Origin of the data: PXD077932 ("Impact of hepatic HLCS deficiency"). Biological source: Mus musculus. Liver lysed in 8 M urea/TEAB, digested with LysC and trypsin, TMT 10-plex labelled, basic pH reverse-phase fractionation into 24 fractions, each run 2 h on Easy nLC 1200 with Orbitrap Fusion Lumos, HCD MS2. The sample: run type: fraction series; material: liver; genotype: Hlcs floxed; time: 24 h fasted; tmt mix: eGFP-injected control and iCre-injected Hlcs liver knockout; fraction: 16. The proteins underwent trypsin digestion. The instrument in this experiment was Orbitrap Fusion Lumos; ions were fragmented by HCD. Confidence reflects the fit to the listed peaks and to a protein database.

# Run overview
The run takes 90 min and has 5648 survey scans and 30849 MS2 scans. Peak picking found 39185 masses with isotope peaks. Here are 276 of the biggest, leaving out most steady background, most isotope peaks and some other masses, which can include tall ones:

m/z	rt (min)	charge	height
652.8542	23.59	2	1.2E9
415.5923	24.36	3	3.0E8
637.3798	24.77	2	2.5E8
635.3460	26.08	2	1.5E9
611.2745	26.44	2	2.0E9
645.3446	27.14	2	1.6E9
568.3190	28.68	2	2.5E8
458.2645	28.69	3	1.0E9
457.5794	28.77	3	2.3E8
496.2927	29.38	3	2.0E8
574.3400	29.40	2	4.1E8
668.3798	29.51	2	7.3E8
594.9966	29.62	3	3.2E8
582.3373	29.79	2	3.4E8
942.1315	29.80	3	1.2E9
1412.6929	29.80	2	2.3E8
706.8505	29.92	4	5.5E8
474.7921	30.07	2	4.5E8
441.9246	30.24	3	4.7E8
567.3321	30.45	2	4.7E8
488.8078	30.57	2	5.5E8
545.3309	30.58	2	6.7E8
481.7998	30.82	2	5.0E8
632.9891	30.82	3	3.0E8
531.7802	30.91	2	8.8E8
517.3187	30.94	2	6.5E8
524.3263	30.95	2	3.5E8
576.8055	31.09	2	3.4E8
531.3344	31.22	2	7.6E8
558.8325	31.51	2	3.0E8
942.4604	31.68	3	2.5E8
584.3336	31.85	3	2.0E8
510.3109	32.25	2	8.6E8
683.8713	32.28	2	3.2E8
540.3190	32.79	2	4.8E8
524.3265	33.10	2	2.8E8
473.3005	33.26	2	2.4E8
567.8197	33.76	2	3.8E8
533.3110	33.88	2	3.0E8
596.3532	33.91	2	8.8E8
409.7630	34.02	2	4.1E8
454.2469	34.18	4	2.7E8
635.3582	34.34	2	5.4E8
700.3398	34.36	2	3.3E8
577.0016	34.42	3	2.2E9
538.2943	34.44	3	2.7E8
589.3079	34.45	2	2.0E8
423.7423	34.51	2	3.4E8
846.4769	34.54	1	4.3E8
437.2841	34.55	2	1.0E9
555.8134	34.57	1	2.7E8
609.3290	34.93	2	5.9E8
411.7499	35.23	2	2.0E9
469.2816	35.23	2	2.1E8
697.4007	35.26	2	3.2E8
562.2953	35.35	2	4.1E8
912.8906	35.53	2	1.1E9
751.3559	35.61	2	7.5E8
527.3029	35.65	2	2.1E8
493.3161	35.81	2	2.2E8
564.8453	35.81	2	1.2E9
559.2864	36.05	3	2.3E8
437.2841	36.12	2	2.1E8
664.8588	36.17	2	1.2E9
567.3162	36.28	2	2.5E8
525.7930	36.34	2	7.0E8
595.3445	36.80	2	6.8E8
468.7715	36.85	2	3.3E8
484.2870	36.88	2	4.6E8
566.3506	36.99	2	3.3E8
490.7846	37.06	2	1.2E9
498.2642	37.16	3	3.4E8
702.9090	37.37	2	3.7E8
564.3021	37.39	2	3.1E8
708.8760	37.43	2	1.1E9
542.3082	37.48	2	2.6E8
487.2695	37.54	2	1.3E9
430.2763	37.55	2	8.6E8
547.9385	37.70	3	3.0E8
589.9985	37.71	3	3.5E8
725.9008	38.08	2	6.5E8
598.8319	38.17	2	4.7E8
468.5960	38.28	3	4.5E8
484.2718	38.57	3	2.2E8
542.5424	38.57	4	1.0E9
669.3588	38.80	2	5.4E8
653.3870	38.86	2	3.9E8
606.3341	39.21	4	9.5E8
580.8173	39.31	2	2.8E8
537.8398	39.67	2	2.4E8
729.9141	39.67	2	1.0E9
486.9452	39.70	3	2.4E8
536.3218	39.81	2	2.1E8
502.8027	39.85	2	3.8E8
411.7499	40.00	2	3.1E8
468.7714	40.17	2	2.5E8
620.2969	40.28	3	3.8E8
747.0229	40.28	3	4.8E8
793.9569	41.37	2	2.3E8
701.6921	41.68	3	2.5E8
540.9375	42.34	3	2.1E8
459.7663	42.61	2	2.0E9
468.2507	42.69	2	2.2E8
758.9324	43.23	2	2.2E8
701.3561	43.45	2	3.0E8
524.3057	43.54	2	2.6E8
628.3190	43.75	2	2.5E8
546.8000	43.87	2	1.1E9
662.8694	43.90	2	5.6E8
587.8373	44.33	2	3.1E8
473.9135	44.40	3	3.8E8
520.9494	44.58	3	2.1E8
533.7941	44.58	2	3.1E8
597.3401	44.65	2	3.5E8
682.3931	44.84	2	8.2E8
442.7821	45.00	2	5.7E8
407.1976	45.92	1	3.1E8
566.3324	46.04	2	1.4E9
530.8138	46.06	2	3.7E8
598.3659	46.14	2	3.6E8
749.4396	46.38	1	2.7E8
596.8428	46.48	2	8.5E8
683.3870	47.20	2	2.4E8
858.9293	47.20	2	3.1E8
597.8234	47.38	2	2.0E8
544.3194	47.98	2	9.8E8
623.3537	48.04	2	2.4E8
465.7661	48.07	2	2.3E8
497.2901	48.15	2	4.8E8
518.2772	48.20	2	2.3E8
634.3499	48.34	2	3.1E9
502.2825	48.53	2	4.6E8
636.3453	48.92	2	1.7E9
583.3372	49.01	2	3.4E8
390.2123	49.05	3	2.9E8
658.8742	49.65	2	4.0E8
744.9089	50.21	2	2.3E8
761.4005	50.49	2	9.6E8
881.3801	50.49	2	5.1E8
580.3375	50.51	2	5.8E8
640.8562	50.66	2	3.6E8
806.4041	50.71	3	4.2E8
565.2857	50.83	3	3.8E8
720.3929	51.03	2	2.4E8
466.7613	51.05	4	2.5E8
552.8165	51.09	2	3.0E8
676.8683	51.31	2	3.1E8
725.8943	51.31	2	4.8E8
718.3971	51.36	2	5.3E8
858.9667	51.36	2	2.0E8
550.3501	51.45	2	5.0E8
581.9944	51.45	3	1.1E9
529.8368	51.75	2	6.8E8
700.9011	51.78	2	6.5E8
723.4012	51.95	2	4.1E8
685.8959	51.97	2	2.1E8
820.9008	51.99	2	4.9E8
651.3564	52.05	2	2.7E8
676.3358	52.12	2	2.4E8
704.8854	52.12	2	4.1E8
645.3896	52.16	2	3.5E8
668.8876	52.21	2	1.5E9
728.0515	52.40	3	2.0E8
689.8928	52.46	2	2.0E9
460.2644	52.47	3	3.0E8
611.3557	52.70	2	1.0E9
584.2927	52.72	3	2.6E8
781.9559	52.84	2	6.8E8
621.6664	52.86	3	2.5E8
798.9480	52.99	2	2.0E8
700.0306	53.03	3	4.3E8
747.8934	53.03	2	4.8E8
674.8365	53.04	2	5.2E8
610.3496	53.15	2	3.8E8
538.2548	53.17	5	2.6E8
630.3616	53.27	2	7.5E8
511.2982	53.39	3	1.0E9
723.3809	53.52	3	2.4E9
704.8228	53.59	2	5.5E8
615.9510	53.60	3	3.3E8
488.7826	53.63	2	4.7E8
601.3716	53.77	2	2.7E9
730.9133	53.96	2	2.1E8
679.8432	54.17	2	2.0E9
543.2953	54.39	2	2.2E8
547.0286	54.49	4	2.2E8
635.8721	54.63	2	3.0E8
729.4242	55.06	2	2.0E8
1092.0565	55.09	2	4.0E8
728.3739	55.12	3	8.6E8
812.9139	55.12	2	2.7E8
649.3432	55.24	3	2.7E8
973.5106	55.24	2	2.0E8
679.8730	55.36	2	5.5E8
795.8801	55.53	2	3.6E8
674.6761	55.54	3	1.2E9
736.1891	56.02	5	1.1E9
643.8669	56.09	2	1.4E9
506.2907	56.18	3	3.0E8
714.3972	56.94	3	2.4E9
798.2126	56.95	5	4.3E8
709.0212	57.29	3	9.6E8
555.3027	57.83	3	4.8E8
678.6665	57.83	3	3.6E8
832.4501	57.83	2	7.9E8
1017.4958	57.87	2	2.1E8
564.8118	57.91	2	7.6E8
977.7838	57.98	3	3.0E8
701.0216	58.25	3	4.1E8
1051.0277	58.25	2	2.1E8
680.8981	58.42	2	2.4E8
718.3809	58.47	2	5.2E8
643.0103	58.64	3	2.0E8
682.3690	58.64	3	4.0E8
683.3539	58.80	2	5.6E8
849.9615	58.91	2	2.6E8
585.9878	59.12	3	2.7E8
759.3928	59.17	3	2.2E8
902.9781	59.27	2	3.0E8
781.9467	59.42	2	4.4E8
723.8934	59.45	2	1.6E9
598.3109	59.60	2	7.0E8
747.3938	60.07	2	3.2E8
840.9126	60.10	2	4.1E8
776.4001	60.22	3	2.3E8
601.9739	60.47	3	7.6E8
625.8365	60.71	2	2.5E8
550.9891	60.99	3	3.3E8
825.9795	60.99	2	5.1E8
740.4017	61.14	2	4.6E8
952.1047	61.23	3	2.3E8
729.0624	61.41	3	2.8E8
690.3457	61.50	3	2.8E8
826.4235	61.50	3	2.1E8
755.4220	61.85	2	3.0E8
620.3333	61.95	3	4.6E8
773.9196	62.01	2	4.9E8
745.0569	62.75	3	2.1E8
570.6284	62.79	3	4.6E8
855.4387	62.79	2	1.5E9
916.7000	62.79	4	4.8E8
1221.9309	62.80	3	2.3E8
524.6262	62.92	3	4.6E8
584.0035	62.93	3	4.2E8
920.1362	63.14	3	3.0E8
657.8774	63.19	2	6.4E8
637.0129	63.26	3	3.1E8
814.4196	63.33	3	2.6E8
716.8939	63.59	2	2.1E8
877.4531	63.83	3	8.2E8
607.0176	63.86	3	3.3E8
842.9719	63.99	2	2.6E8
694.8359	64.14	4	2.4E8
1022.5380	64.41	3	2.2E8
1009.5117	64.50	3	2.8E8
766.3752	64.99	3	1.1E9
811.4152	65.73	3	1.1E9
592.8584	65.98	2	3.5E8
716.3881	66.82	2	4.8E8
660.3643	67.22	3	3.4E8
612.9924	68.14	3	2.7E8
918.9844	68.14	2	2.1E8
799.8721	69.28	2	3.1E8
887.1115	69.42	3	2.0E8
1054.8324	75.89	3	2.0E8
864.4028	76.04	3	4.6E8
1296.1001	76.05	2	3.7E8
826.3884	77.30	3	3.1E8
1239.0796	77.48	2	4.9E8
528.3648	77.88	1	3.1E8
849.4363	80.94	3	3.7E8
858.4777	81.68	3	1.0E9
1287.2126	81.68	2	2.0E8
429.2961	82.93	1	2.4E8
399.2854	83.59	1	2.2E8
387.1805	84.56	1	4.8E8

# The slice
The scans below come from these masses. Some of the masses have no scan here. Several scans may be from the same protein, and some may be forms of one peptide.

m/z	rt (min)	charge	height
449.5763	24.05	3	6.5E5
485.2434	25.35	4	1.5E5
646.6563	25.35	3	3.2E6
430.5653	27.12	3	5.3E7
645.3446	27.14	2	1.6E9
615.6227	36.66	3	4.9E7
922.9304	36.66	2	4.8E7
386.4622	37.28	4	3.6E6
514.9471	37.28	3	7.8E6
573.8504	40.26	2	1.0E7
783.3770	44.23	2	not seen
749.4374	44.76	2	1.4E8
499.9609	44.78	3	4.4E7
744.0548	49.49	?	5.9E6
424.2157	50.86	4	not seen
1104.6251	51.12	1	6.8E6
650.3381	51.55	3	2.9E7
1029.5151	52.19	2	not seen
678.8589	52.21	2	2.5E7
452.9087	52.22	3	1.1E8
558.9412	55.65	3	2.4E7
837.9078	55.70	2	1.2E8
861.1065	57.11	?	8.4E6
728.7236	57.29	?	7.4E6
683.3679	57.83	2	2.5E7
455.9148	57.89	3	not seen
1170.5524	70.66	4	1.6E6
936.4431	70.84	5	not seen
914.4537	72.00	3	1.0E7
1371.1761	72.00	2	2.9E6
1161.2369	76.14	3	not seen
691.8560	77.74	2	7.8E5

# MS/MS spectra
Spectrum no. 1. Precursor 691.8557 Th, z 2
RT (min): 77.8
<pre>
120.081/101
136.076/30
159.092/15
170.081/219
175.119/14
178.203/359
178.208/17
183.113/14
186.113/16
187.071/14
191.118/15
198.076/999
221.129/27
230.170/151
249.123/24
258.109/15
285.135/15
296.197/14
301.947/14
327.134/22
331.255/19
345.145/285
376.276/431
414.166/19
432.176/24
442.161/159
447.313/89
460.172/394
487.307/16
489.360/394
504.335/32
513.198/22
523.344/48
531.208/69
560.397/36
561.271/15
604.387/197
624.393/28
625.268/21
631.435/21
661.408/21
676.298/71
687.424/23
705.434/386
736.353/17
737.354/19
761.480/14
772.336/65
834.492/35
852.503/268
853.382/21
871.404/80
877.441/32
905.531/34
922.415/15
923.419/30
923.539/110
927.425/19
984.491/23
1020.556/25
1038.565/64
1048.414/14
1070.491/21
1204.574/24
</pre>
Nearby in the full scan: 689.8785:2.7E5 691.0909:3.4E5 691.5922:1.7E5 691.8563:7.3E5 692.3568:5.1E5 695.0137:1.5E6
Top hit: unassigned

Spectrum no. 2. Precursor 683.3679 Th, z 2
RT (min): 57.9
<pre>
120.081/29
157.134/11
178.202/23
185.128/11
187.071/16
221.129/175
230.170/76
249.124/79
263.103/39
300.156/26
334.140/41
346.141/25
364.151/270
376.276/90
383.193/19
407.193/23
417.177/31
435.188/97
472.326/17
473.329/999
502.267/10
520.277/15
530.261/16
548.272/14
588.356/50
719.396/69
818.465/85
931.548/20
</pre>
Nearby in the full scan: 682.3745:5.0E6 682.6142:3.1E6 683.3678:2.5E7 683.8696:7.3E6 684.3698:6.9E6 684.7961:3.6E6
Top hit: TFDAIVMDPK(+229.16)
Conf.: near certain, 99%
Protein: Protein disulfide-isomerase A4 (Pdia4, P08003)
Peak labels: y1 = 376.28 | y2 = 473.33 | y3 = 588.36 | y4 = 719.40 | y5 = 818.47 | y6 = 931.55 | b2 = 249.12 | b3 = 364.15 | b4 = 435.19 | b5 = 548.27 | b3-H2O = 346.14 | b4-H2O = 417.18 | b5-H2O = 530.26 | a2 = 221.13 | a4 = 407.19 | a5 = 520.28 | int. AI-CO = 157.13 | int. AI = 185.13 | int. DA = 187.07 | int. FD = 263.10 | int. DAI = 300.16 | int. FDA = 334.14 | Imm-F = 120.08 | whole tag = 230.17

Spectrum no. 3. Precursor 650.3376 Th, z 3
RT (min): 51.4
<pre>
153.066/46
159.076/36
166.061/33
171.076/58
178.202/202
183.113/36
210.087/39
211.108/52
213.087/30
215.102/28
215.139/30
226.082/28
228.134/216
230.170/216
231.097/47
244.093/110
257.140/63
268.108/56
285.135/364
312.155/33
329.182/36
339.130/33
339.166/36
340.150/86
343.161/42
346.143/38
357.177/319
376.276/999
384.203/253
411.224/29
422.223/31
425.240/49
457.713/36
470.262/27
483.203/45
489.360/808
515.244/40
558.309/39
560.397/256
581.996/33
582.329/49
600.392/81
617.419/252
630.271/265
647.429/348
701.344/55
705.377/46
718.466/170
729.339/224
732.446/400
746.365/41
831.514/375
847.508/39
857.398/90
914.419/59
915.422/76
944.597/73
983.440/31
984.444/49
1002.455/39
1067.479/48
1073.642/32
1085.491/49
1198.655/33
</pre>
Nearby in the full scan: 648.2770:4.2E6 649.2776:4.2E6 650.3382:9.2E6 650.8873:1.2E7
Top hit: FHVMDVQGSTEASAIK(+229.16)
Conf.: near certain, 99%
Protein: Protein disulfide-isomerase A4 (Pdia4, P08003)
Peak labels: y1 = 376.28 | y2 = 489.36 | y3 = 560.40 | y4 = 647.43 | y5 = 718.47 | y6 = 847.51 | b2 = 285.14 | b3 = 384.20 | b4 = 515.24 | b5 = 630.27 | b6 = 729.34 | b7 = 857.40 | b8 = 914.42 | b8 2+ = 457.71 | b9-H2O = 983.44 | a2 = 257.14 | a6 = 701.34 | int. AS = 159.08 | int. TE-H2O = 213.09 | int. DV = 215.10 | int. VQ = 228.13 | int. TE = 231.10 | int. DVQ = 343.16 | int. VMD = 346.14 | int. HVMD = 483.20 | whole tag = 230.17

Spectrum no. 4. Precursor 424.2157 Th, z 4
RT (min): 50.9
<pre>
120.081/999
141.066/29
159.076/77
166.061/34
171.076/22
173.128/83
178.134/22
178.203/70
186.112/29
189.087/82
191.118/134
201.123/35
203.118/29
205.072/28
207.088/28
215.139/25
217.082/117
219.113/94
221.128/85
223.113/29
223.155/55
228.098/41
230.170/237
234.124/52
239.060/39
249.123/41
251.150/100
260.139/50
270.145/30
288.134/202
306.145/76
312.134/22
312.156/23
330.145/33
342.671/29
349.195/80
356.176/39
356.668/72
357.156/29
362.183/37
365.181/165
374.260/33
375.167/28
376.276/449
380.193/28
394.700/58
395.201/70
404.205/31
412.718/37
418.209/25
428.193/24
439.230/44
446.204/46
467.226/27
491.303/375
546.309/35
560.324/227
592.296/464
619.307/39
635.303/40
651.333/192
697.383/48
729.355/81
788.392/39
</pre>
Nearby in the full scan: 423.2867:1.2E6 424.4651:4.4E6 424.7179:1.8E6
Top hit: GTFASLSELHC(+57.02)DK(+229.16)
Conf.: near certain, 99%
Protein: Hemoglobin subunit beta-1 (Hbb-b1, P02088) (or a close relative)
Peak labels: y1 = 376.28 | y2 = 491.30 | y3 = 651.33 | y4 = 788.39 | y4 2+ = 394.70 | b2 = 159.08 | b3 = 306.15 | b2-H2O = 141.07 | b3-H2O = 288.13 | b5-H2O = 446.20 | int. SL-CO = 173.13 | int. SE-CO = 189.09 | int. FA-CO = 191.12 | int. SL = 201.12 | int. SE = 217.08 | int. FA = 219.11 | int. TF-CO = 221.13 | int. LH-CO = 223.16 | int. TF = 249.12 | int. LH = 251.15 | int. ELH-H2O = 362.18 | int. ELH = 380.19 | int. SELH = 467.23 | Imm-F = 120.08 | whole tag = 230.17

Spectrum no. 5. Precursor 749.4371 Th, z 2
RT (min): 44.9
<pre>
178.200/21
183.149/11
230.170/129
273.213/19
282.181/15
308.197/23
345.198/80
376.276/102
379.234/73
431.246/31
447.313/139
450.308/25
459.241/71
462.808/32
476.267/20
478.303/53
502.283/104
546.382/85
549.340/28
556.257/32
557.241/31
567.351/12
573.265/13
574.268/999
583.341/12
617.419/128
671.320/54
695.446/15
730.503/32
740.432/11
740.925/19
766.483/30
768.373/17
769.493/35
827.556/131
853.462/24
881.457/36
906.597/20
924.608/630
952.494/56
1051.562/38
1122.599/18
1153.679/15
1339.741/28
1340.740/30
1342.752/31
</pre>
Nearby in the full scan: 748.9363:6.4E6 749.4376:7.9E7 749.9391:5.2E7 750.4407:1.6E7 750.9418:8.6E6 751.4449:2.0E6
Top hit: (+229.16)-DNDPPIAVAK(+229.16)
Conf.: near certain, 99%
Protein: Protein disulfide-isomerase A4 (Pdia4, P08003)
Peak labels: y1 = 376.28 | y2 = 447.31 | y3 = 546.38 | y4 = 617.42 | y5 = 730.50 | y6 = 827.56 | y7 = 924.61 | y7 2+ = 462.81 | y9 = 1153.68 | b1 = 345.20 | b2 = 459.24 | b3 = 574.27 | b4 = 671.32 | b5 = 768.37 | b6 = 881.46 | b7 = 952.49 | b8 = 1051.56 | b9 = 1122.60 | b3-H2O = 556.26 | b3-NH3 = 557.24 | a2 = 431.25 | a6 = 853.46 | p-H2O 2+ = 740.43 | p-NH3 2+ = 740.93 | int. PIA = 282.18 | int. PPI = 308.20 | int. PPIA = 379.23 | int. PPIAV = 478.30 | int. PPIAVA = 549.34 | whole tag = 230.17

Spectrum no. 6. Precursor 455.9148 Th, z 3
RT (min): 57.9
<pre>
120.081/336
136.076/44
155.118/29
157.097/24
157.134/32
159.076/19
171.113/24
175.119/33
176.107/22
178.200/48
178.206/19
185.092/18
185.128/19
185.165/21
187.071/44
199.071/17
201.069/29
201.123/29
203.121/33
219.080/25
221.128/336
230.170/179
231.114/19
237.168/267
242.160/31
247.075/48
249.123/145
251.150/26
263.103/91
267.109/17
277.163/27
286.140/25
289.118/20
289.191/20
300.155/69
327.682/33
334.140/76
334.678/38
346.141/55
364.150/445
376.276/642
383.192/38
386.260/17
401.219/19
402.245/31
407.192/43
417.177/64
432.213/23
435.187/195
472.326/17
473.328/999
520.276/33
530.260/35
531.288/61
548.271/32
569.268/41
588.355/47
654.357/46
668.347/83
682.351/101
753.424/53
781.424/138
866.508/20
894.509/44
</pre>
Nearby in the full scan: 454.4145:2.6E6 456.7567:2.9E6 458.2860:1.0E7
The same neutral mass as scan 2, at another charge and at about the same time. Shared peaks include scan 2's b2, b3, b4, b5, y1, y2 and y3.
Top hit: TFDAIVMDPK(+229.16)
Conf.: near certain, 99%
Protein: Protein disulfide-isomerase A4 (Pdia4, P08003)
Peak labels: y1 = 376.28 | y2 = 473.33 | y2 2+ = 237.17 | y3 = 588.36 | b2 = 249.12 | b3 = 364.15 | b4 = 435.19 | b5 = 548.27 | y5-NH3 2+ = 401.22 | b2-H2O = 231.11 | b3-H2O = 346.14 | b4-H2O = 417.18 | b5-H2O = 530.26 | a2 = 221.13 | a4 = 407.19 | a5 = 520.28 | int. AI-CO = 157.13 | int. DA-CO = 159.08 | int. AI = 185.13 | int. DA = 187.07 | int. MD-CO = 219.08 | int. MD = 247.08 | int. FD = 263.10 | int. DAI = 300.16 | int. FDA = 334.14 | Imm-F = 120.08 | whole tag = 230.17

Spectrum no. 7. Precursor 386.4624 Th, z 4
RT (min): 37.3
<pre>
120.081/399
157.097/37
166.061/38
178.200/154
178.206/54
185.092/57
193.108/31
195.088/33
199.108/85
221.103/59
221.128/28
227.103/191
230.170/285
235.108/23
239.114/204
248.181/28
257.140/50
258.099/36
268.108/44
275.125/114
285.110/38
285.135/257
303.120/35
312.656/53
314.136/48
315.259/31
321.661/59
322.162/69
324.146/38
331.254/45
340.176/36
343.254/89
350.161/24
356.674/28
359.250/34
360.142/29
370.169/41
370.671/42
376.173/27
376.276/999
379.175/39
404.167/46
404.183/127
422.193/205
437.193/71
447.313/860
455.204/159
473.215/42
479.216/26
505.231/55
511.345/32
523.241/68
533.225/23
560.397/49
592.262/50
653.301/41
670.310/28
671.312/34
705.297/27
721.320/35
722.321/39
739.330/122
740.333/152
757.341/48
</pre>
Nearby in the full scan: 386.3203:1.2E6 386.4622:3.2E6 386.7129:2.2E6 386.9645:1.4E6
Top hit: FHHTFSPEIAK(+229.16)
Conf.: near certain, 99%
Protein: Protein disulfide-isomerase A4 (Pdia4, P08003)
Peak labels: y1 = 376.28 | y2 = 447.31 | y3 = 560.40 | b2 = 285.14 | b3 = 422.19 | b4 = 523.24 | b5 = 670.31 | b6 = 757.34 | b6 2+ = 379.18 | y1-NH3 = 359.25 | b3-H2O = 404.18 | b4-H2O = 505.23 | b6-H2O = 739.33 | b6-H2O 2+ = 370.17 | a2 = 257.14 | int. SP-CO = 157.10 | int. SP = 185.09 | int. PE-CO = 199.11 | int. HT-H2O = 221.10 | int. PE = 227.10 | int. FS = 235.11 | int. HT = 239.11 | int. HH = 275.13 | int. SPE = 314.14 | int. HHT = 376.17 | int. HTFS = 473.22 | Imm-F = 120.08 | whole tag = 230.17

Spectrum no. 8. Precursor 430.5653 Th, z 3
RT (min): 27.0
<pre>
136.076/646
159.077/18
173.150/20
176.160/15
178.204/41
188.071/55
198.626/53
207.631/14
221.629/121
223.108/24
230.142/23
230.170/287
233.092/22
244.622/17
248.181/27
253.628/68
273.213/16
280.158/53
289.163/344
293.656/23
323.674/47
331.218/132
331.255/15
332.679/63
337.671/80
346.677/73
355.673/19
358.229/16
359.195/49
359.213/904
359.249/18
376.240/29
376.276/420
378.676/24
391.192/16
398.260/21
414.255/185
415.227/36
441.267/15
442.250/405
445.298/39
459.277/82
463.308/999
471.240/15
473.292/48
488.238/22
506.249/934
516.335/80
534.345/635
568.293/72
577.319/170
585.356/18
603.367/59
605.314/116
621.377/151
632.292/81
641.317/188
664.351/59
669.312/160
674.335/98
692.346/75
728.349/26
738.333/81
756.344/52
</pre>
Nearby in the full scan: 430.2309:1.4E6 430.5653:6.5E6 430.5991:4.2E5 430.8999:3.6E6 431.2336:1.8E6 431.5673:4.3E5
Top hit: (+229.16)-EM(+15.99)YSASK(+229.16)
Conf.: near certain, 99%
Protein: Adenosylhomocysteinase (Ahcy, P50247)
Peak labels: y1 = 376.28 | y2 = 463.31 | y3 = 534.35 | y4 = 621.38 | b1 = 359.21 | b2 = 506.25 | b3 = 669.31 | b4 = 756.34 | y1-NH3 = 359.25 | y2-H2O = 445.30 | y3-H2O = 516.34 | y4-H2O = 603.37 | b2-CH4SO = 442.25 | b2-H2O = 488.24 | b3-CH4SO = 605.31 | b4-CH4SO = 692.35 | b4-H2O = 738.33 | a1 = 331.22 | a3 = 641.32 | a4 = 728.35 | int. SA = 159.08 | Imm-Y = 136.08 | whole tag = 230.17

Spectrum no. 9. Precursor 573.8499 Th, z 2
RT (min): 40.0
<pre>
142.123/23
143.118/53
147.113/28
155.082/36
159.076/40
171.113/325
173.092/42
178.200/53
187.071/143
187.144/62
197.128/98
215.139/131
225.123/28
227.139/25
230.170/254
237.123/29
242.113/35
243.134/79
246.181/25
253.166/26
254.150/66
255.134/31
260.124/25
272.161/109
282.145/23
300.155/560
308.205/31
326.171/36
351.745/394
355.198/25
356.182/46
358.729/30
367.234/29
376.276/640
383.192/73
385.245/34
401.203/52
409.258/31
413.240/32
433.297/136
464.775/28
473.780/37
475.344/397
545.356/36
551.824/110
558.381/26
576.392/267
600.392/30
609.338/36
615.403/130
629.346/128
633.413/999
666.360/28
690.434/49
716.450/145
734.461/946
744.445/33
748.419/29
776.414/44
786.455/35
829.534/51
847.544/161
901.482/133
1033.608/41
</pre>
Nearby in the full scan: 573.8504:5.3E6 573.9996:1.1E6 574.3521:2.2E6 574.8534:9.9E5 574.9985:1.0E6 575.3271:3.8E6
Top hit: LGELTGTVK(+229.16)
Conf.: near certain, 99%
Protein: Mitochondrial import inner membrane translocase subunit TIM44 (Timm44, O35857)
Peak labels: y1 = 376.28 | y2 = 475.34 | y3 = 576.39 | y4 = 633.41 | y5 = 734.46 | y6 = 847.54 | y8 = 1033.61 | b2 = 171.11 | b3 = 300.16 | b4 = 413.24 | y3-H2O = 558.38 | y4-H2O = 615.40 | y4-H2O 2+ = 308.21 | y5-H2O = 716.45 | y5-H2O 2+ = 358.73 | y6-H2O = 829.53 | b3-H2O = 282.15 | a2 = 143.12 | a3 = 272.16 | a4 = 385.25 | int. TG = 159.08 | int. GE = 187.07 | int. LT-CO = 187.14 | int. LT-H2O = 197.13 | int. LT = 215.14 | int. EL-H2O = 225.12 | int. TGT-H2O = 242.11 | int. EL = 243.13 | int. TGT = 260.12 | int. GELT = 401.20 | whole tag = 230.17

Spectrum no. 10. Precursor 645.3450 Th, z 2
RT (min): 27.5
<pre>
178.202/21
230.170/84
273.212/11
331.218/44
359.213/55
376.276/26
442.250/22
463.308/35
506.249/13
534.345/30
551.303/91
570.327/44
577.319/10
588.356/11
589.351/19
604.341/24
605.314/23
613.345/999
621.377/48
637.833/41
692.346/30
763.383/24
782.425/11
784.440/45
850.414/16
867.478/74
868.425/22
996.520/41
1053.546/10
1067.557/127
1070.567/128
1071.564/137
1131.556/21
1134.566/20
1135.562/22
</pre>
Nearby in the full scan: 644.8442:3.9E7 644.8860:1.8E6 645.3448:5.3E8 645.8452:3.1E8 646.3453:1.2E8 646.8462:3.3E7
Same neutral mass as scan 8, in a different charge state and at about the same time. The peaks in common include that scan's b1, b2, y1, y2, y3 and y4.
Top hit: (+229.16)-EM(+15.99)YSASK(+229.16)
Conf.: very likely, 90%
Protein: Adenosylhomocysteinase (Ahcy, P50247)
Peak labels: y1 = 376.28 | y2 = 463.31 | y3 = 534.35 | y4 = 621.38 | y5 = 784.44 | b1 = 359.21 | b2 = 506.25 | y6-CH4SO = 867.48 | b2-CH4SO = 442.25 | b3-CH4SO = 605.31 | b4-CH4SO = 692.35 | b5-CH4SO = 763.38 | b6-CH4SO = 850.41 | a1 = 331.22 | p-CH4SO 2+ = 613.35 | whole tag = 230.17

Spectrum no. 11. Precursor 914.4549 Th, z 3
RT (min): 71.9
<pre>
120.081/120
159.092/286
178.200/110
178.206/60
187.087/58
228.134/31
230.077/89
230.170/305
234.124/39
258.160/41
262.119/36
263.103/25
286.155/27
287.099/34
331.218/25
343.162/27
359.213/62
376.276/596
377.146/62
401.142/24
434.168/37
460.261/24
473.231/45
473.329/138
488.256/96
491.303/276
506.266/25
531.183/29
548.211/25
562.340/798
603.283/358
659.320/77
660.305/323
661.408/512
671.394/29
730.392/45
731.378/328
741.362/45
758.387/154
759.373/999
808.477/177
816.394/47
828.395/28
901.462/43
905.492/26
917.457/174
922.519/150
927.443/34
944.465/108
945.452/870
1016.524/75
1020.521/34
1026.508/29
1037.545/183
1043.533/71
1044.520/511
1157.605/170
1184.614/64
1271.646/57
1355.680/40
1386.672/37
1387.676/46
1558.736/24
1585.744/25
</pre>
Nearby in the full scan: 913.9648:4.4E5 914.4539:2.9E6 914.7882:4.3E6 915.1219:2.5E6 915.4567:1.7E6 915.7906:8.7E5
Top hit: (+229.16)-EEN(+0.98)GVWVLNDGNFDNFVADK(+229.16)
Conf.: near certain, 99%
Protein: Protein disulfide-isomerase A4 (Pdia4, P08003)
Peak labels: y1 = 376.28 | y2 = 491.30 | y3 = 562.34 | y4 = 661.41 | y5 = 808.48 | y6 = 922.52 | y7 = 1037.55 | y8 = 1184.61 | y10 = 1355.68 | b1 = 359.21 | b2 = 488.26 | b3 = 603.28 | b4 = 660.31 | b5 = 759.37 | b6 = 945.45 | b7 = 1044.52 | b8 = 1157.61 | b9 = 1271.65 | b10 = 1386.67 | y6-NH3 = 905.49 | y7-NH3 = 1020.52 | b5-H2O = 741.36 | b6-H2O = 927.44 | b7-H2O = 1026.51 | a1 = 331.22 | a2 = 460.26 | a5 = 731.38 | a6 = 917.46 | a7 = 1016.52 | int. LN = 228.13 | int. ND = 230.08 | int. NF-CO = 234.12 | int. VW-CO = 258.16 | int. NF = 262.12 | int. FD = 263.10 | int. VW = 286.16 | int. NDG = 287.10 | int. LND = 343.16 | int. NFD = 377.15 | int. NDGN = 401.14 | int. DGNF = 434.17 | Imm-F = 120.08 | Imm-W = 159.09 | whole tag = 230.17 | b10 isotope = 1387.68

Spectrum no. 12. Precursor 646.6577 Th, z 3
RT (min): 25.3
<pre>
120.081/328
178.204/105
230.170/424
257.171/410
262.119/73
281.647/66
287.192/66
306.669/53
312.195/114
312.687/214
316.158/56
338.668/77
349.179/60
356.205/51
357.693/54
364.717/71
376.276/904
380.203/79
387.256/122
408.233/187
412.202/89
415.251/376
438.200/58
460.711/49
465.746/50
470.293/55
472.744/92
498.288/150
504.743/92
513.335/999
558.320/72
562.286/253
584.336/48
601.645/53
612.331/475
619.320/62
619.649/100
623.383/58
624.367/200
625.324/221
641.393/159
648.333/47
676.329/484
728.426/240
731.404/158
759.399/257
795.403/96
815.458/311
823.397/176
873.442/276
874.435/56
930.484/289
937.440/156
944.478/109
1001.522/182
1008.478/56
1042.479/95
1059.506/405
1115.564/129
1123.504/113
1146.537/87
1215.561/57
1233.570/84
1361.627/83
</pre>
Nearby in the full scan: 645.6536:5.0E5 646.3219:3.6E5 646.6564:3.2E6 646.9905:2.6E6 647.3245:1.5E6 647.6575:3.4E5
Top hit: (+229.16)-GQM(+15.99)NFNADSSQHK(+229.16)
Conf.: near certain, 99%
Protein: Glycoprotein-N-acetylgalactosamine 3-beta-galactosyltransferase 1 (C1galt1, Q9JJ06)
Peak labels: y1 = 376.28 | y2 = 513.34 | y2 2+ = 257.17 | y3 = 641.39 | y4 = 728.43 | y4 2+ = 364.72 | y5 = 815.46 | y5 2+ = 408.23 | y6 = 930.48 | y6 2+ = 465.75 | y7 = 1001.52 | y8 = 1115.56 | b1 = 287.19 | b2 = 415.25 | b3 = 562.29 | b4 = 676.33 | b5 = 823.40 | b6 = 937.44 | b7 = 1008.48 | b8 = 1123.50 | y3-H2O = 623.38 | y3-NH3 = 624.37 | y3-NH3 2+ = 312.69 | y4-NH3 2+ = 356.21 | b3-CH4SO = 498.29 | b4-CH4SO = 612.33 | b5-CH4SO = 759.40 | b6-CH4SO = 873.44 | b7-CH4SO = 944.48 | b8-CH4SO = 1059.51 | b9-CH4SO = 1146.54 | b10-CH4SO = 1233.57 | b11-CH4SO = 1361.63 | a2 = 387.26 | a4 = 648.33 | a5 = 795.40 | p-CH4SO 3+ = 625.32 | int. NF = 262.12 | Imm-F = 120.08 | whole tag = 230.17

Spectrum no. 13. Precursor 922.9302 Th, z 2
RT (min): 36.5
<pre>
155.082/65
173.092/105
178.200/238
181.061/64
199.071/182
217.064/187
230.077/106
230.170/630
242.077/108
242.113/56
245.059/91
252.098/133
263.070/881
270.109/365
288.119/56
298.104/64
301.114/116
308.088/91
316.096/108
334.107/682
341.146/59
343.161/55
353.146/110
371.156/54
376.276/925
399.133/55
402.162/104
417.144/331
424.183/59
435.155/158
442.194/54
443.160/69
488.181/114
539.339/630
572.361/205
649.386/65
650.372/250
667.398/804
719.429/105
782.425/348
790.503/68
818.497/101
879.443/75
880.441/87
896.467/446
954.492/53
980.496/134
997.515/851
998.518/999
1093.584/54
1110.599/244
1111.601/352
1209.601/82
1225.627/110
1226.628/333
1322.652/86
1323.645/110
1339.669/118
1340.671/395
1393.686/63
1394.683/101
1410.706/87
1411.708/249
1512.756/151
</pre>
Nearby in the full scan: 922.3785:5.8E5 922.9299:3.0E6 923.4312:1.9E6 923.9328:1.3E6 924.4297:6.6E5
Top hit: M(+15.99)DATANDITNDQYK(+229.16)
Conf.: near certain, 99%
Protein: Protein disulfide-isomerase A4 (Pdia4, P08003)
Peak labels: y1 = 376.28 | y2 = 539.34 | y3 = 667.40 | y4 = 782.43 | y5 = 896.47 | y6 = 997.52 | y7 = 1110.60 | y8 = 1225.63 | y9 = 1339.67 | y10 = 1410.71 | b2 = 263.07 | b3 = 334.11 | b4 = 435.16 | y3-H2O = 649.39 | y3-NH3 = 650.37 | y5-NH3 = 879.44 | y6-NH3 = 980.50 | y9-NH3 = 1322.65 | y10-NH3 = 1393.69 | b2-CH4SO = 199.07 | b2-H2O = 245.06 | b3-CH4SO = 270.11 | b3-H2O = 316.10 | b4-CH4SO = 371.16 | b4-H2O = 417.14 | b5-CH4SO = 442.19 | b5-H2O = 488.18 | int. AT-H2O = 155.08 | int. AT = 173.09 | int. ND = 230.08 | int. DAT = 288.12 | int. AND = 301.11 | int. NDI = 343.16 | int. TAND = 402.16 | whole tag = 230.17 | y6 isotope = 998.52 | y9-NH3 isotope = 1323.65 | y10-NH3 isotope = 1394.68

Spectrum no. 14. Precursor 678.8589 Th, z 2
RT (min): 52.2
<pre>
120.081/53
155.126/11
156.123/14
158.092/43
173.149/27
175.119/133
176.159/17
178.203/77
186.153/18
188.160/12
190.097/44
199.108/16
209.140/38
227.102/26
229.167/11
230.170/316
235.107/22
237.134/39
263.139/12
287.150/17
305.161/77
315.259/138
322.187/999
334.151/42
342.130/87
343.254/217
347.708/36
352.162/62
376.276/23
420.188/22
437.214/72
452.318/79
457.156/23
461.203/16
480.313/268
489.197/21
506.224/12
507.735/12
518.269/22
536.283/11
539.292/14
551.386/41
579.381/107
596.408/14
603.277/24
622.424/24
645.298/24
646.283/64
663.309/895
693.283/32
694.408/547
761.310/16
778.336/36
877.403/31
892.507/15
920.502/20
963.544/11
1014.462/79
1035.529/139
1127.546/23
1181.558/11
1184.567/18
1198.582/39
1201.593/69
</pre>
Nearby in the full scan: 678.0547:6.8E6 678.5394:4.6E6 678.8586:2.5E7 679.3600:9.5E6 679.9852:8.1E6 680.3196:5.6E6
Top hit: (+229.16)-LHVDPEN(+0.98)FR
Conf.: near certain, 99%
Protein: Hemoglobin subunit beta-1 (Hbb-b1, P02088) (or a close relative)
Peak labels: y1 = 175.12 | y2 = 322.19 | y3 = 437.21 | y5 = 663.31 | y6 = 778.34 | y7 = 877.40 | y8 = 1014.46 | y8 2+ = 507.74 | b1 = 343.25 | b2 = 480.31 | b3 = 579.38 | b4 = 694.41 | b4 2+ = 347.71 | b6 = 920.50 | b7 = 1035.53 | b7 2+ = 518.27 | y1-NH3 = 158.09 | y2-NH3 = 305.16 | y3-NH3 = 420.19 | y5-H2O = 645.30 | y5-NH3 = 646.28 | y6-NH3 = 761.31 | a1 = 315.26 | a2 = 452.32 | a3 = 551.39 | a6 = 892.51 | int. PE-CO = 199.11 | int. HV-CO = 209.14 | int. PE = 227.10 | int. HV = 237.13 | int. DPE = 342.13 | int. HVD = 352.16 | int. DPEN(+0.98) = 457.16 | int. PEN(+0.98)F = 489.20 | Imm-F = 120.08 | whole tag = 230.17

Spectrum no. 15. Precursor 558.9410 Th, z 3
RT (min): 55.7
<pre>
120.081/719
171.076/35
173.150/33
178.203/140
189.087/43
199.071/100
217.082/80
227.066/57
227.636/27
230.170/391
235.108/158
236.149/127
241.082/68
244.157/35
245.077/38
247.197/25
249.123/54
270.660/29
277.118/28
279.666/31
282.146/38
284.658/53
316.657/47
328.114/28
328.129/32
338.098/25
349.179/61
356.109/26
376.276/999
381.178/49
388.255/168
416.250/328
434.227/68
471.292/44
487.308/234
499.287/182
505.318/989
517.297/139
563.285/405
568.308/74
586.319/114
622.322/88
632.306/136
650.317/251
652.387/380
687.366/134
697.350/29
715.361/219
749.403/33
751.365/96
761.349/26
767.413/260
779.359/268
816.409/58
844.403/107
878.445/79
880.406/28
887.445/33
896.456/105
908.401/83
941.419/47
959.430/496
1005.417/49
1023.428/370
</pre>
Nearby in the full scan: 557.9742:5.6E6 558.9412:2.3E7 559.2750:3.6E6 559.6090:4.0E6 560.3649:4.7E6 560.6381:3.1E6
Top hit: (+229.16)-WM(+15.99)SEEDFEK(+229.16)
Conf.: near certain, 99%
Protein: Phosphoenolpyruvate carboxykinase, cytosolic [GTP] (Pck1, Q9Z2V4)
Peak labels: y1 = 376.28 | y2 = 505.32 | y3 = 652.39 | y4 = 767.41 | y5 = 896.46 | b1 = 416.25 | b2 = 563.29 | b3 = 650.32 | b4 = 779.36 | b5 = 908.40 | b6 = 1023.43 | y2-H2O = 487.31 | y2-H2O 2+ = 244.16 | y4-H2O = 749.40 | y5-H2O = 878.45 | b2-CH4SO = 499.29 | b3-CH4SO = 586.32 | b3-H2O = 632.31 | b4-CH4SO = 715.36 | b4-H2O = 761.35 | b5-CH4SO = 844.40 | b6-CH4SO = 959.43 | b6-H2O = 1005.42 | a1 = 388.26 | a3 = 622.32 | a4 = 751.37 | a5 = 880.41 | int. SE-CO = 189.09 | int. SE-H2O = 199.07 | int. SE = 217.08 | int. ED-H2O = 227.07 | int. ED = 245.08 | int. FE-CO = 249.12 | int. FE = 277.12 | Imm-F = 120.08 | whole tag = 230.17

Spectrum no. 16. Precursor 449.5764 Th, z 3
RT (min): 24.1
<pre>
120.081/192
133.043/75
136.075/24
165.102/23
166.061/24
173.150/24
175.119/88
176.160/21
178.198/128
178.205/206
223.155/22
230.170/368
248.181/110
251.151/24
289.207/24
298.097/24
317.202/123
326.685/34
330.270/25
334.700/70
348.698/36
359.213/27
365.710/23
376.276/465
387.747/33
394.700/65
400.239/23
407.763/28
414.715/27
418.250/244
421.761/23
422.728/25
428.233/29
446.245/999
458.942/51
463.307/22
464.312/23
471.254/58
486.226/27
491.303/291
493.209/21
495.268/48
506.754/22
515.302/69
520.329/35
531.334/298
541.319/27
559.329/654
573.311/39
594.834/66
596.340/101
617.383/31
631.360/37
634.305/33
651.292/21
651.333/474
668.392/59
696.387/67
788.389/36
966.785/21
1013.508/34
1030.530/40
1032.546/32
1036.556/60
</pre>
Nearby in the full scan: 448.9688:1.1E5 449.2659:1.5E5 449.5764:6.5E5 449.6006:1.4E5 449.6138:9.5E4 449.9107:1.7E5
Against scan 4, the neutral mass is about 347.13 Da lighter. Recurring here: scan 4's y1, y2, y3, y4 and y4 2+.
Top hit: (+229.16)-SELHC(+57.02)DK(+229.16)
Conf.: near certain, 99%
Protein: Hemoglobin subunit beta-1 (Hbb-b1, P02088) (or a close relative)
Peak labels: y1 = 376.28 | y2 = 491.30 | y3 = 651.33 | y4 = 788.39 | y4 2+ = 394.70 | b1 = 317.20 | b2 = 446.25 | b3 = 559.33 | b4 = 696.39 | b4 2+ = 348.70 | b6 2+ = 486.23 | y3-NH3 = 634.31 | y6-H2O 2+ = 506.75 | b2-H2O = 428.23 | b3-H2O = 541.32 | a1 = 289.21 | a2 = 418.25 | a3 = 531.33 | a4 = 668.39 | int. LH-CO = 223.16 | int. LH = 251.15 | int. HC(+57.02) = 298.10 | Imm-C(cam) = 133.04 | whole tag = 230.17

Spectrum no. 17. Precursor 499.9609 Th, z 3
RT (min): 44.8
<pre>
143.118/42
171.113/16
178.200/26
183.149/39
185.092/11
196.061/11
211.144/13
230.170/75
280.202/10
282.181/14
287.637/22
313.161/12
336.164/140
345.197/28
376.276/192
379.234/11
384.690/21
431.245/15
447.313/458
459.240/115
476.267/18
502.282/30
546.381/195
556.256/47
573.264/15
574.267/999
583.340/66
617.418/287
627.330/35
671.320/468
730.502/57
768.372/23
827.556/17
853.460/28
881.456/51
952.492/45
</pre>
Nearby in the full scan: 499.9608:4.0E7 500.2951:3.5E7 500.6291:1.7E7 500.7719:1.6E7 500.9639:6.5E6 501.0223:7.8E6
The same neutral mass as scan 5, in a different charge state and at about the same time. The peaks in common include that scan's b6, b7, y1, y2, y3, y4, y5 and y6.
Top hit: (+229.16)-DNDPPIAVAK(+229.16)
Conf.: near certain, 99%
Protein: Protein disulfide-isomerase A4 (Pdia4, P08003)
Peak labels: y1 = 376.28 | y2 = 447.31 | y3 = 546.38 | y4 = 617.42 | y5 = 730.50 | y6 = 827.56 | b1 = 345.20 | b2 = 459.24 | b3 = 574.27 | b4 = 671.32 | b5 = 768.37 | b6 = 881.46 | b7 = 952.49 | b3-H2O = 556.26 | a2 = 431.25 | a6 = 853.46 | int. AV-CO = 143.12 | int. AV = 171.11 | int. PI-CO = 183.15 | int. PI = 211.14 | int. PIA = 282.18 | int. PPIA = 379.23 | whole tag = 230.17

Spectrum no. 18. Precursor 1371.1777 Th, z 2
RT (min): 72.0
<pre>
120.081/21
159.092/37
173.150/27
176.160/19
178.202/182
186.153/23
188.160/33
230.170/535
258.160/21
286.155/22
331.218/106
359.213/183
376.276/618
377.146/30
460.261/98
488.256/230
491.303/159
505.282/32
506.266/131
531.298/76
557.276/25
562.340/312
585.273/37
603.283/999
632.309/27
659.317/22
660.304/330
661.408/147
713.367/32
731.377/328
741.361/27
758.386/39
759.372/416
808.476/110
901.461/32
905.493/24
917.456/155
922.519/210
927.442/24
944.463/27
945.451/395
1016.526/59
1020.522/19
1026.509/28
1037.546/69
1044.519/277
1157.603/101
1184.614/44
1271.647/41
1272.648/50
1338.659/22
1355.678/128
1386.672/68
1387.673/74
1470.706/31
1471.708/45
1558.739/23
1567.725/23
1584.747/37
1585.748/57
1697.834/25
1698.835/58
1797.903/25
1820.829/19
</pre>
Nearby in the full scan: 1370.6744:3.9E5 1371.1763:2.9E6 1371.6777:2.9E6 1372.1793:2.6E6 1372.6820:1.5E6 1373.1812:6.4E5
The same neutral mass as scan 11, at another charge and at about the same time. Recurring here: scan 11's y2, y3, y4, y5, y6, y7, y8 and y10.
Top hit: (+229.16)-EEN(+0.98)GVWVLNDGNFDNFVADK(+229.16)
Conf.: near certain, 99%
Protein: Protein disulfide-isomerase A4 (Pdia4, P08003)
Peak labels: y1 = 376.28 | y2 = 491.30 | y3 = 562.34 | y4 = 661.41 | y5 = 808.48 | y6 = 922.52 | y7 = 1037.55 | y8 = 1184.61 | y10 = 1355.68 | y11 = 1470.71 | y12 = 1584.75 | y13 = 1697.83 | b1 = 359.21 | b2 = 488.26 | b3 = 603.28 | b4 = 660.30 | b5 = 759.37 | b6 = 945.45 | b7 = 1044.52 | b8 = 1157.60 | b9 = 1271.65 | b10 = 1386.67 | y6-NH3 = 905.49 | y7-NH3 = 1020.52 | y10-NH3 = 1338.66 | y12-NH3 = 1567.73 | b3-H2O = 585.27 | b5-H2O = 741.36 | b6-H2O = 927.44 | b7-H2O = 1026.51 | a1 = 331.22 | a2 = 460.26 | a4 = 632.31 | a5 = 731.38 | a6 = 917.46 | a7 = 1016.53 | int. VW-CO = 258.16 | int. VW = 286.16 | int. NFD = 377.15 | Imm-F = 120.08 | Imm-W = 159.09 | whole tag = 230.17 | b9 isotope = 1272.65 | b10 isotope = 1387.67 | y11 isotope = 1471.71 | y12 isotope = 1585.75

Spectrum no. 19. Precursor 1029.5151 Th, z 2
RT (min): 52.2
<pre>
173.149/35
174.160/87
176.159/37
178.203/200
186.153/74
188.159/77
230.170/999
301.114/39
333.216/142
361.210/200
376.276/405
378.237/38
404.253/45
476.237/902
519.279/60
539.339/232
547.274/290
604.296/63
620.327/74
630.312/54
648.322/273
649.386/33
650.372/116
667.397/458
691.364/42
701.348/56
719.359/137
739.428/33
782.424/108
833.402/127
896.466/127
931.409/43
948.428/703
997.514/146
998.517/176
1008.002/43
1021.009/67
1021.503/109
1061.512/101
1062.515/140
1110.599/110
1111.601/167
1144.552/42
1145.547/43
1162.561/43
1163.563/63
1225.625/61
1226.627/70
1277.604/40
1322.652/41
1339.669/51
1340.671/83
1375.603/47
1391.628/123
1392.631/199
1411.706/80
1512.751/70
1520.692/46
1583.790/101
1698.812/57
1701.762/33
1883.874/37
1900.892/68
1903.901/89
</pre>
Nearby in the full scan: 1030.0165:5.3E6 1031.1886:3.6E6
Relative to scan 13, the neutral mass is about 213.17 Da heavier. Shared peaks include that scan's y2, y3, y4, y5, y6, y7, y8 and y9. Moved by the same mass: that scan's b2 to 476.24, b3 to 547.27, b4 to 648.32.
Top hit: (+229.16)-MDATANDITNDQYK(+229.16)
Conf.: near certain, 99%
Protein: Protein disulfide-isomerase A4 (Pdia4, P08003)
Peak labels: y1 = 376.28 | y2 = 539.34 | y3 = 667.40 | y4 = 782.42 | y5 = 896.47 | y6 = 997.51 | y7 = 1110.60 | y8 = 1225.63 | y9 = 1339.67 | b1 = 361.21 | b2 = 476.24 | b3 = 547.27 | b4 = 648.32 | b5 = 719.36 | b6 = 833.40 | b7 = 948.43 | b8 = 1061.51 | b9 = 1162.56 | b11 = 1391.63 | y3-H2O = 649.39 | y3-NH3 = 650.37 | y9-NH3 = 1322.65 | b4-H2O = 630.31 | b5-H2O = 701.35 | b7-NH3 = 931.41 | b9-H2O = 1144.55 | a1 = 333.22 | a3 = 519.28 | a4 = 620.33 | a5 = 691.36 | p-NH3 2+ = 1021.01 | int. AND = 301.11 | whole tag = 230.17 | y6 isotope = 998.52 | p-NH3 2+ isotope = 1021.50 | b9-H2O isotope = 1145.55 | y8 isotope = 1226.63 | y9 isotope = 1340.67 | b11 isotope = 1392.63

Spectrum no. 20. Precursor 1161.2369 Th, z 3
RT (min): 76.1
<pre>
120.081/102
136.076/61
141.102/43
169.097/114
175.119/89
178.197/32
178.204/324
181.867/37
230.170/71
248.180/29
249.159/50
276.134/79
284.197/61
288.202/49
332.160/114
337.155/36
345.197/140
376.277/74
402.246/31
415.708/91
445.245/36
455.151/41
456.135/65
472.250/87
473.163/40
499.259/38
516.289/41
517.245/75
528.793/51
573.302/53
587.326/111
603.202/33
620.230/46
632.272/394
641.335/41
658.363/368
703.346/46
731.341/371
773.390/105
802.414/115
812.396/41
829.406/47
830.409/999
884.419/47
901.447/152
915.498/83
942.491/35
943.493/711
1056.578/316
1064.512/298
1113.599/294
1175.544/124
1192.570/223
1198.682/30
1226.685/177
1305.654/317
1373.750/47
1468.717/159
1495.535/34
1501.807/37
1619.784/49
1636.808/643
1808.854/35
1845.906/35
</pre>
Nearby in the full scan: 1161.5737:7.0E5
Top hit: (+229.16)-DGDDVVIIGLFQGDGDPAYLQYQDAANNLR
Conf.: near certain, 99%
Protein: Protein disulfide-isomerase A4 (Pdia4, P08003)
Peak labels: y1 = 175.12 | y2 = 288.20 | y3 = 402.25 | y4 = 516.29 | y5 = 587.33 | y6 = 658.36 | y7 = 773.39 | y8 = 901.45 | y9 = 1064.51 | y10 = 1192.57 | y11 = 1305.65 | y12 = 1468.72 | y14 = 1636.81 | y16 = 1808.85 | b1 = 345.20 | b3 = 517.25 | b4 = 632.27 | b5 = 731.34 | b6 = 830.41 | b7 = 943.49 | b8 = 1056.58 | b9 = 1113.60 | b10 = 1226.69 | b11 = 1373.75 | b12 = 1501.81 | b16 = 1845.91 | y4-NH3 = 499.26 | y6-NH3 = 641.34 | y8-NH3 = 884.42 | y10-NH3 = 1175.54 | y14-NH3 = 1619.78 | b6-H2O = 812.40 | a5 = 703.35 | a6 = 802.41 | a7 = 915.50 | a10 = 1198.68 | int. PA-CO = 141.10 | int. PA = 169.10 | int. FQ = 276.13 | int. IIG = 284.20 | int. PAY = 332.16 | int. PAYL = 445.25 | int. PAYLQ = 573.30 | Imm-F = 120.08 | Imm-Y = 136.08 | whole tag = 230.17

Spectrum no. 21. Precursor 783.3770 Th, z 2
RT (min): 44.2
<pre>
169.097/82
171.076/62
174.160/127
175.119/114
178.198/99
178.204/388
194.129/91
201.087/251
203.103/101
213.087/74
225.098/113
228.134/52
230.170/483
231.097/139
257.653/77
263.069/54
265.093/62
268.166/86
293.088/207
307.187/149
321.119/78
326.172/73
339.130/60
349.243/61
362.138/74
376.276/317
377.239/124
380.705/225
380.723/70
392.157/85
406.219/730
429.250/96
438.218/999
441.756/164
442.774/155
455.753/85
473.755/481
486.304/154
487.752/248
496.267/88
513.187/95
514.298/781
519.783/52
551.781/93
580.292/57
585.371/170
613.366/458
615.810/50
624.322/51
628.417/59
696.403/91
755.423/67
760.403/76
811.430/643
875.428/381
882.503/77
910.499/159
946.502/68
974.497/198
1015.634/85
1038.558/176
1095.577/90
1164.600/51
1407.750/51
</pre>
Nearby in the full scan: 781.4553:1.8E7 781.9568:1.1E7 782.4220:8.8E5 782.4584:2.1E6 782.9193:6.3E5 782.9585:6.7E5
Top hit: (+229.16)-FHVM(+15.99)DVQGSTEA
Conf.: near certain, 99%
Protein: Protein disulfide-isomerase A4 (Pdia4, P08003)
Peak labels: b1 = 377.24 | b2 = 514.30 | b3 = 613.37 | b4 = 760.40 | b5 = 875.43 | b6 = 974.50 | b6 2+ = 487.75 | b7 2+ = 551.78 | b8 2+ = 580.29 | y2-H2O = 201.09 | b4-CH4SO = 696.40 | b5-CH4SO = 811.43 | b6-CH4SO = 910.50 | b7-CH4SO = 1038.56 | b8-CH4SO = 1095.58 | a1 = 349.24 | a2 = 486.30 | a3 = 585.37 | a6 = 946.50 | int. VM(+15.99)D = 362.14 | whole tag = 230.17

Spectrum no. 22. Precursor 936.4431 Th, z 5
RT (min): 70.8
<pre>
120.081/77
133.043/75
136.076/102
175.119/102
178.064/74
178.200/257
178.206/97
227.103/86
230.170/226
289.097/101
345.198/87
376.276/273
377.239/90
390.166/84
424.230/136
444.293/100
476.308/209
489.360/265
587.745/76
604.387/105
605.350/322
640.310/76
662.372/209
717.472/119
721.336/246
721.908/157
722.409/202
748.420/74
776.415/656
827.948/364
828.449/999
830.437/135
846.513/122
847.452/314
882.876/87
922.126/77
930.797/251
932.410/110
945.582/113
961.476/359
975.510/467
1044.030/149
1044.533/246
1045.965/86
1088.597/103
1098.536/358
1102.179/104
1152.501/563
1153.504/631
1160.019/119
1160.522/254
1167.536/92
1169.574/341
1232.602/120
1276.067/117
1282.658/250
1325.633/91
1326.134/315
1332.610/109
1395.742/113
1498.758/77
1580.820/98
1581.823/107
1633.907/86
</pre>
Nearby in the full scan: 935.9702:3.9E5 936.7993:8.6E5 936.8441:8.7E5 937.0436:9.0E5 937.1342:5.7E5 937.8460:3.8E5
Top hit: (+229.16)-FVEGNAQLC(+57.02)QPEYIHIC(+57.02)DGSEEEYGQLLAHMQEEGVIR
Conf.: very likely, 90%
Protein: Phosphoenolpyruvate carboxykinase, cytosolic [GTP] (Pck1, Q9Z2V4)
Peak labels: y1 = 175.12 | y4 = 444.29 | y7 = 830.44 | y8 = 961.48 | y9 = 1098.54 | y10 = 1169.57 | y11 = 1282.66 | y12 = 1395.74 | y14 = 1580.82 | b1 = 377.24 | b2 = 476.31 | b3 = 605.35 | b4 = 662.37 | b5 = 776.42 | b6 = 847.45 | b7 = 975.51 | b8 = 1088.60 | a5 = 748.42 | int. PEY = 390.17 | int. PEYIH = 640.31 | Imm-F = 120.08 | Imm-C(cam) = 133.04 | Imm-Y = 136.08 | whole tag = 230.17 | y14 isotope = 1581.82

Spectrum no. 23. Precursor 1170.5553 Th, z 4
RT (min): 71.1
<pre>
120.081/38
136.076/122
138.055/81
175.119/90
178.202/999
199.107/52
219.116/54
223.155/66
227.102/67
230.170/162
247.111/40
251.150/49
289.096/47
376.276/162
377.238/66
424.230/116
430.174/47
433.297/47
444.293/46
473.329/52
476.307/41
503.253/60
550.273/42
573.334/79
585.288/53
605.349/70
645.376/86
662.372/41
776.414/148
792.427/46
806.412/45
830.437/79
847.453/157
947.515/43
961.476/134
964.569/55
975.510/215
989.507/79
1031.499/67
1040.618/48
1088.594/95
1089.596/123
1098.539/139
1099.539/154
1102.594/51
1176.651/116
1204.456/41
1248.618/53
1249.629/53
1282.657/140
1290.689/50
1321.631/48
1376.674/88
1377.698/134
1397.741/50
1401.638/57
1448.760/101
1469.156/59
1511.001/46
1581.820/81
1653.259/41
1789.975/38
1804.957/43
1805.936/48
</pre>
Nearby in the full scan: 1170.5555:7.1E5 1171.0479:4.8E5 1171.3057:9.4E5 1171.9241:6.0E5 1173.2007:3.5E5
Top hit: (+229.16)-FVEGNAQLC(+57.02)QPEYIHIC(+57.02)DGSEEEYGQLLAHMQEEGVIR at M+1
Conf.: very likely, 90%
Protein: Phosphoenolpyruvate carboxykinase, cytosolic [GTP] (Pck1, Q9Z2V4)
Peak labels: y1 = 175.12 | y4 = 444.29 | y5 = 573.33 | y7 = 830.44 | y8 = 961.48 | y9 = 1098.54 | y10 2+ = 585.29 | y11 = 1282.66 | y36 3+ = 1401.64 | b1 = 377.24 | b2 = 476.31 | b3 = 605.35 | b4 = 662.37 | b5 = 776.41 | b6 = 847.45 | b7 = 975.51 | b8 = 1088.59 | b9 = 1248.62 | b10 = 1376.67 | a7 = 947.52 | int. PEYI = 503.25 | Imm-F = 120.08 | Imm-Y = 136.08 | whole tag = 230.17 | b8 isotope = 1089.60 | y9 isotope = 1099.54 | b9 isotope = 1249.63

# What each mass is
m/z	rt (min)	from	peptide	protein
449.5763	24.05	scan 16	(+229.16)-SELHC(+57.02)DK(+229.16)	Hbb-b1 (or a close relative)
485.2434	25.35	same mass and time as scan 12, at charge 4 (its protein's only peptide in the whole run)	(+229.16)-GQM(+15.99)NFNADSSQHK(+229.16)	C1galt1 (rests on one peptide)
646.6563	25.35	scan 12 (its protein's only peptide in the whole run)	(+229.16)-GQM(+15.99)NFNADSSQHK(+229.16)	C1galt1 (rests on one peptide)
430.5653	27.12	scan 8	(+229.16)-EM(+15.99)YSASK(+229.16)	Ahcy
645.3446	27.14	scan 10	(+229.16)-EM(+15.99)YSASK(+229.16)	Ahcy
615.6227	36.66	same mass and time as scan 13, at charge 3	M(+15.99)DATANDITNDQYK(+229.16)	Pdia4
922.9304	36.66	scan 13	M(+15.99)DATANDITNDQYK(+229.16)	Pdia4
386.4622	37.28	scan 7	FHHTFSPEIAK(+229.16)	Pdia4
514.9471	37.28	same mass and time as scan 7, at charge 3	FHHTFSPEIAK(+229.16)	Pdia4
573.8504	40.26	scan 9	LGELTGTVK(+229.16)	Timm44
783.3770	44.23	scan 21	(+229.16)-FHVM(+15.99)DVQGSTEA	Pdia4
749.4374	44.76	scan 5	(+229.16)-DNDPPIAVAK(+229.16)	Pdia4
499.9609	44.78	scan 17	(+229.16)-DNDPPIAVAK(+229.16)	Pdia4
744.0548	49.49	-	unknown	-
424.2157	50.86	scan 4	GTFASLSELHC(+57.02)DK(+229.16)	Hbb-b1 (or a close relative)
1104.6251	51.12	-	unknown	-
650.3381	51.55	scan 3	FHVMDVQGSTEASAIK(+229.16)	Pdia4
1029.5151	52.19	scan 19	(+229.16)-MDATANDITNDQYK(+229.16)	Pdia4
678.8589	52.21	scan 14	(+229.16)-LHVDPEN(+0.98)FR	Hbb-b1 (or a close relative)
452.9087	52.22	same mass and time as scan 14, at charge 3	(+229.16)-LHVDPEN(+0.98)FR	Hbb-b1 (or a close relative)
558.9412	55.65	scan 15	(+229.16)-WM(+15.99)SEEDFEK(+229.16)	Pck1
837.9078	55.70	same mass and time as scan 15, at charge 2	(+229.16)-WM(+15.99)SEEDFEK(+229.16)	Pck1
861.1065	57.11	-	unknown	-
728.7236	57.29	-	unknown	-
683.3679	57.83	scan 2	TFDAIVMDPK(+229.16)	Pdia4
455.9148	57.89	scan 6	TFDAIVMDPK(+229.16)	Pdia4
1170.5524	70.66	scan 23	(+229.16)-FVEGNAQLC(+57.02)QPEYIHIC(+57.02)DGSEEEYGQLLAHMQEEGVIR at M+1	Pck1
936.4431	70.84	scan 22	(+229.16)-FVEGNAQLC(+57.02)QPEYIHIC(+57.02)DGSEEEYGQLLAHMQEEGVIR	Pck1
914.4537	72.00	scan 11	(+229.16)-EEN(+0.98)GVWVLNDGNFDNFVADK(+229.16)	Pdia4
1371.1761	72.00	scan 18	(+229.16)-EEN(+0.98)GVWVLNDGNFDNFVADK(+229.16)	Pdia4
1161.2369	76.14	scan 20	(+229.16)-DGDDVVIIGLFQGDGDPAYLQYQDAANNLR	Pdia4
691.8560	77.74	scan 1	unknown	-

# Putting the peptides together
- Scans 2, 3, 5, 6, 7, 11, 13, 17, 18, 19, 20 and 21: 8 peptides of Protein disulfide-isomerase A4 (Pdia4, P08003). These scans cover residues 53-72, 103-112, 295-324, 329-339, 364-379, 527-536 and 576-589 of its 638 residues.
- Scans 4, 14 and 16: 3 peptides of Hemoglobin subunit beta-1 (Hbb-b1, P02088). These scans cover residues 84-105 of its 147 residues. Each could also come from a close relative.
- Scans 15, 22 and 23: 2 peptides of Phosphoenolpyruvate carboxykinase, cytosolic [GTP] (Pck1, Q9Z2V4). These scans cover residues 30-67 and 116-124 of its 622 residues.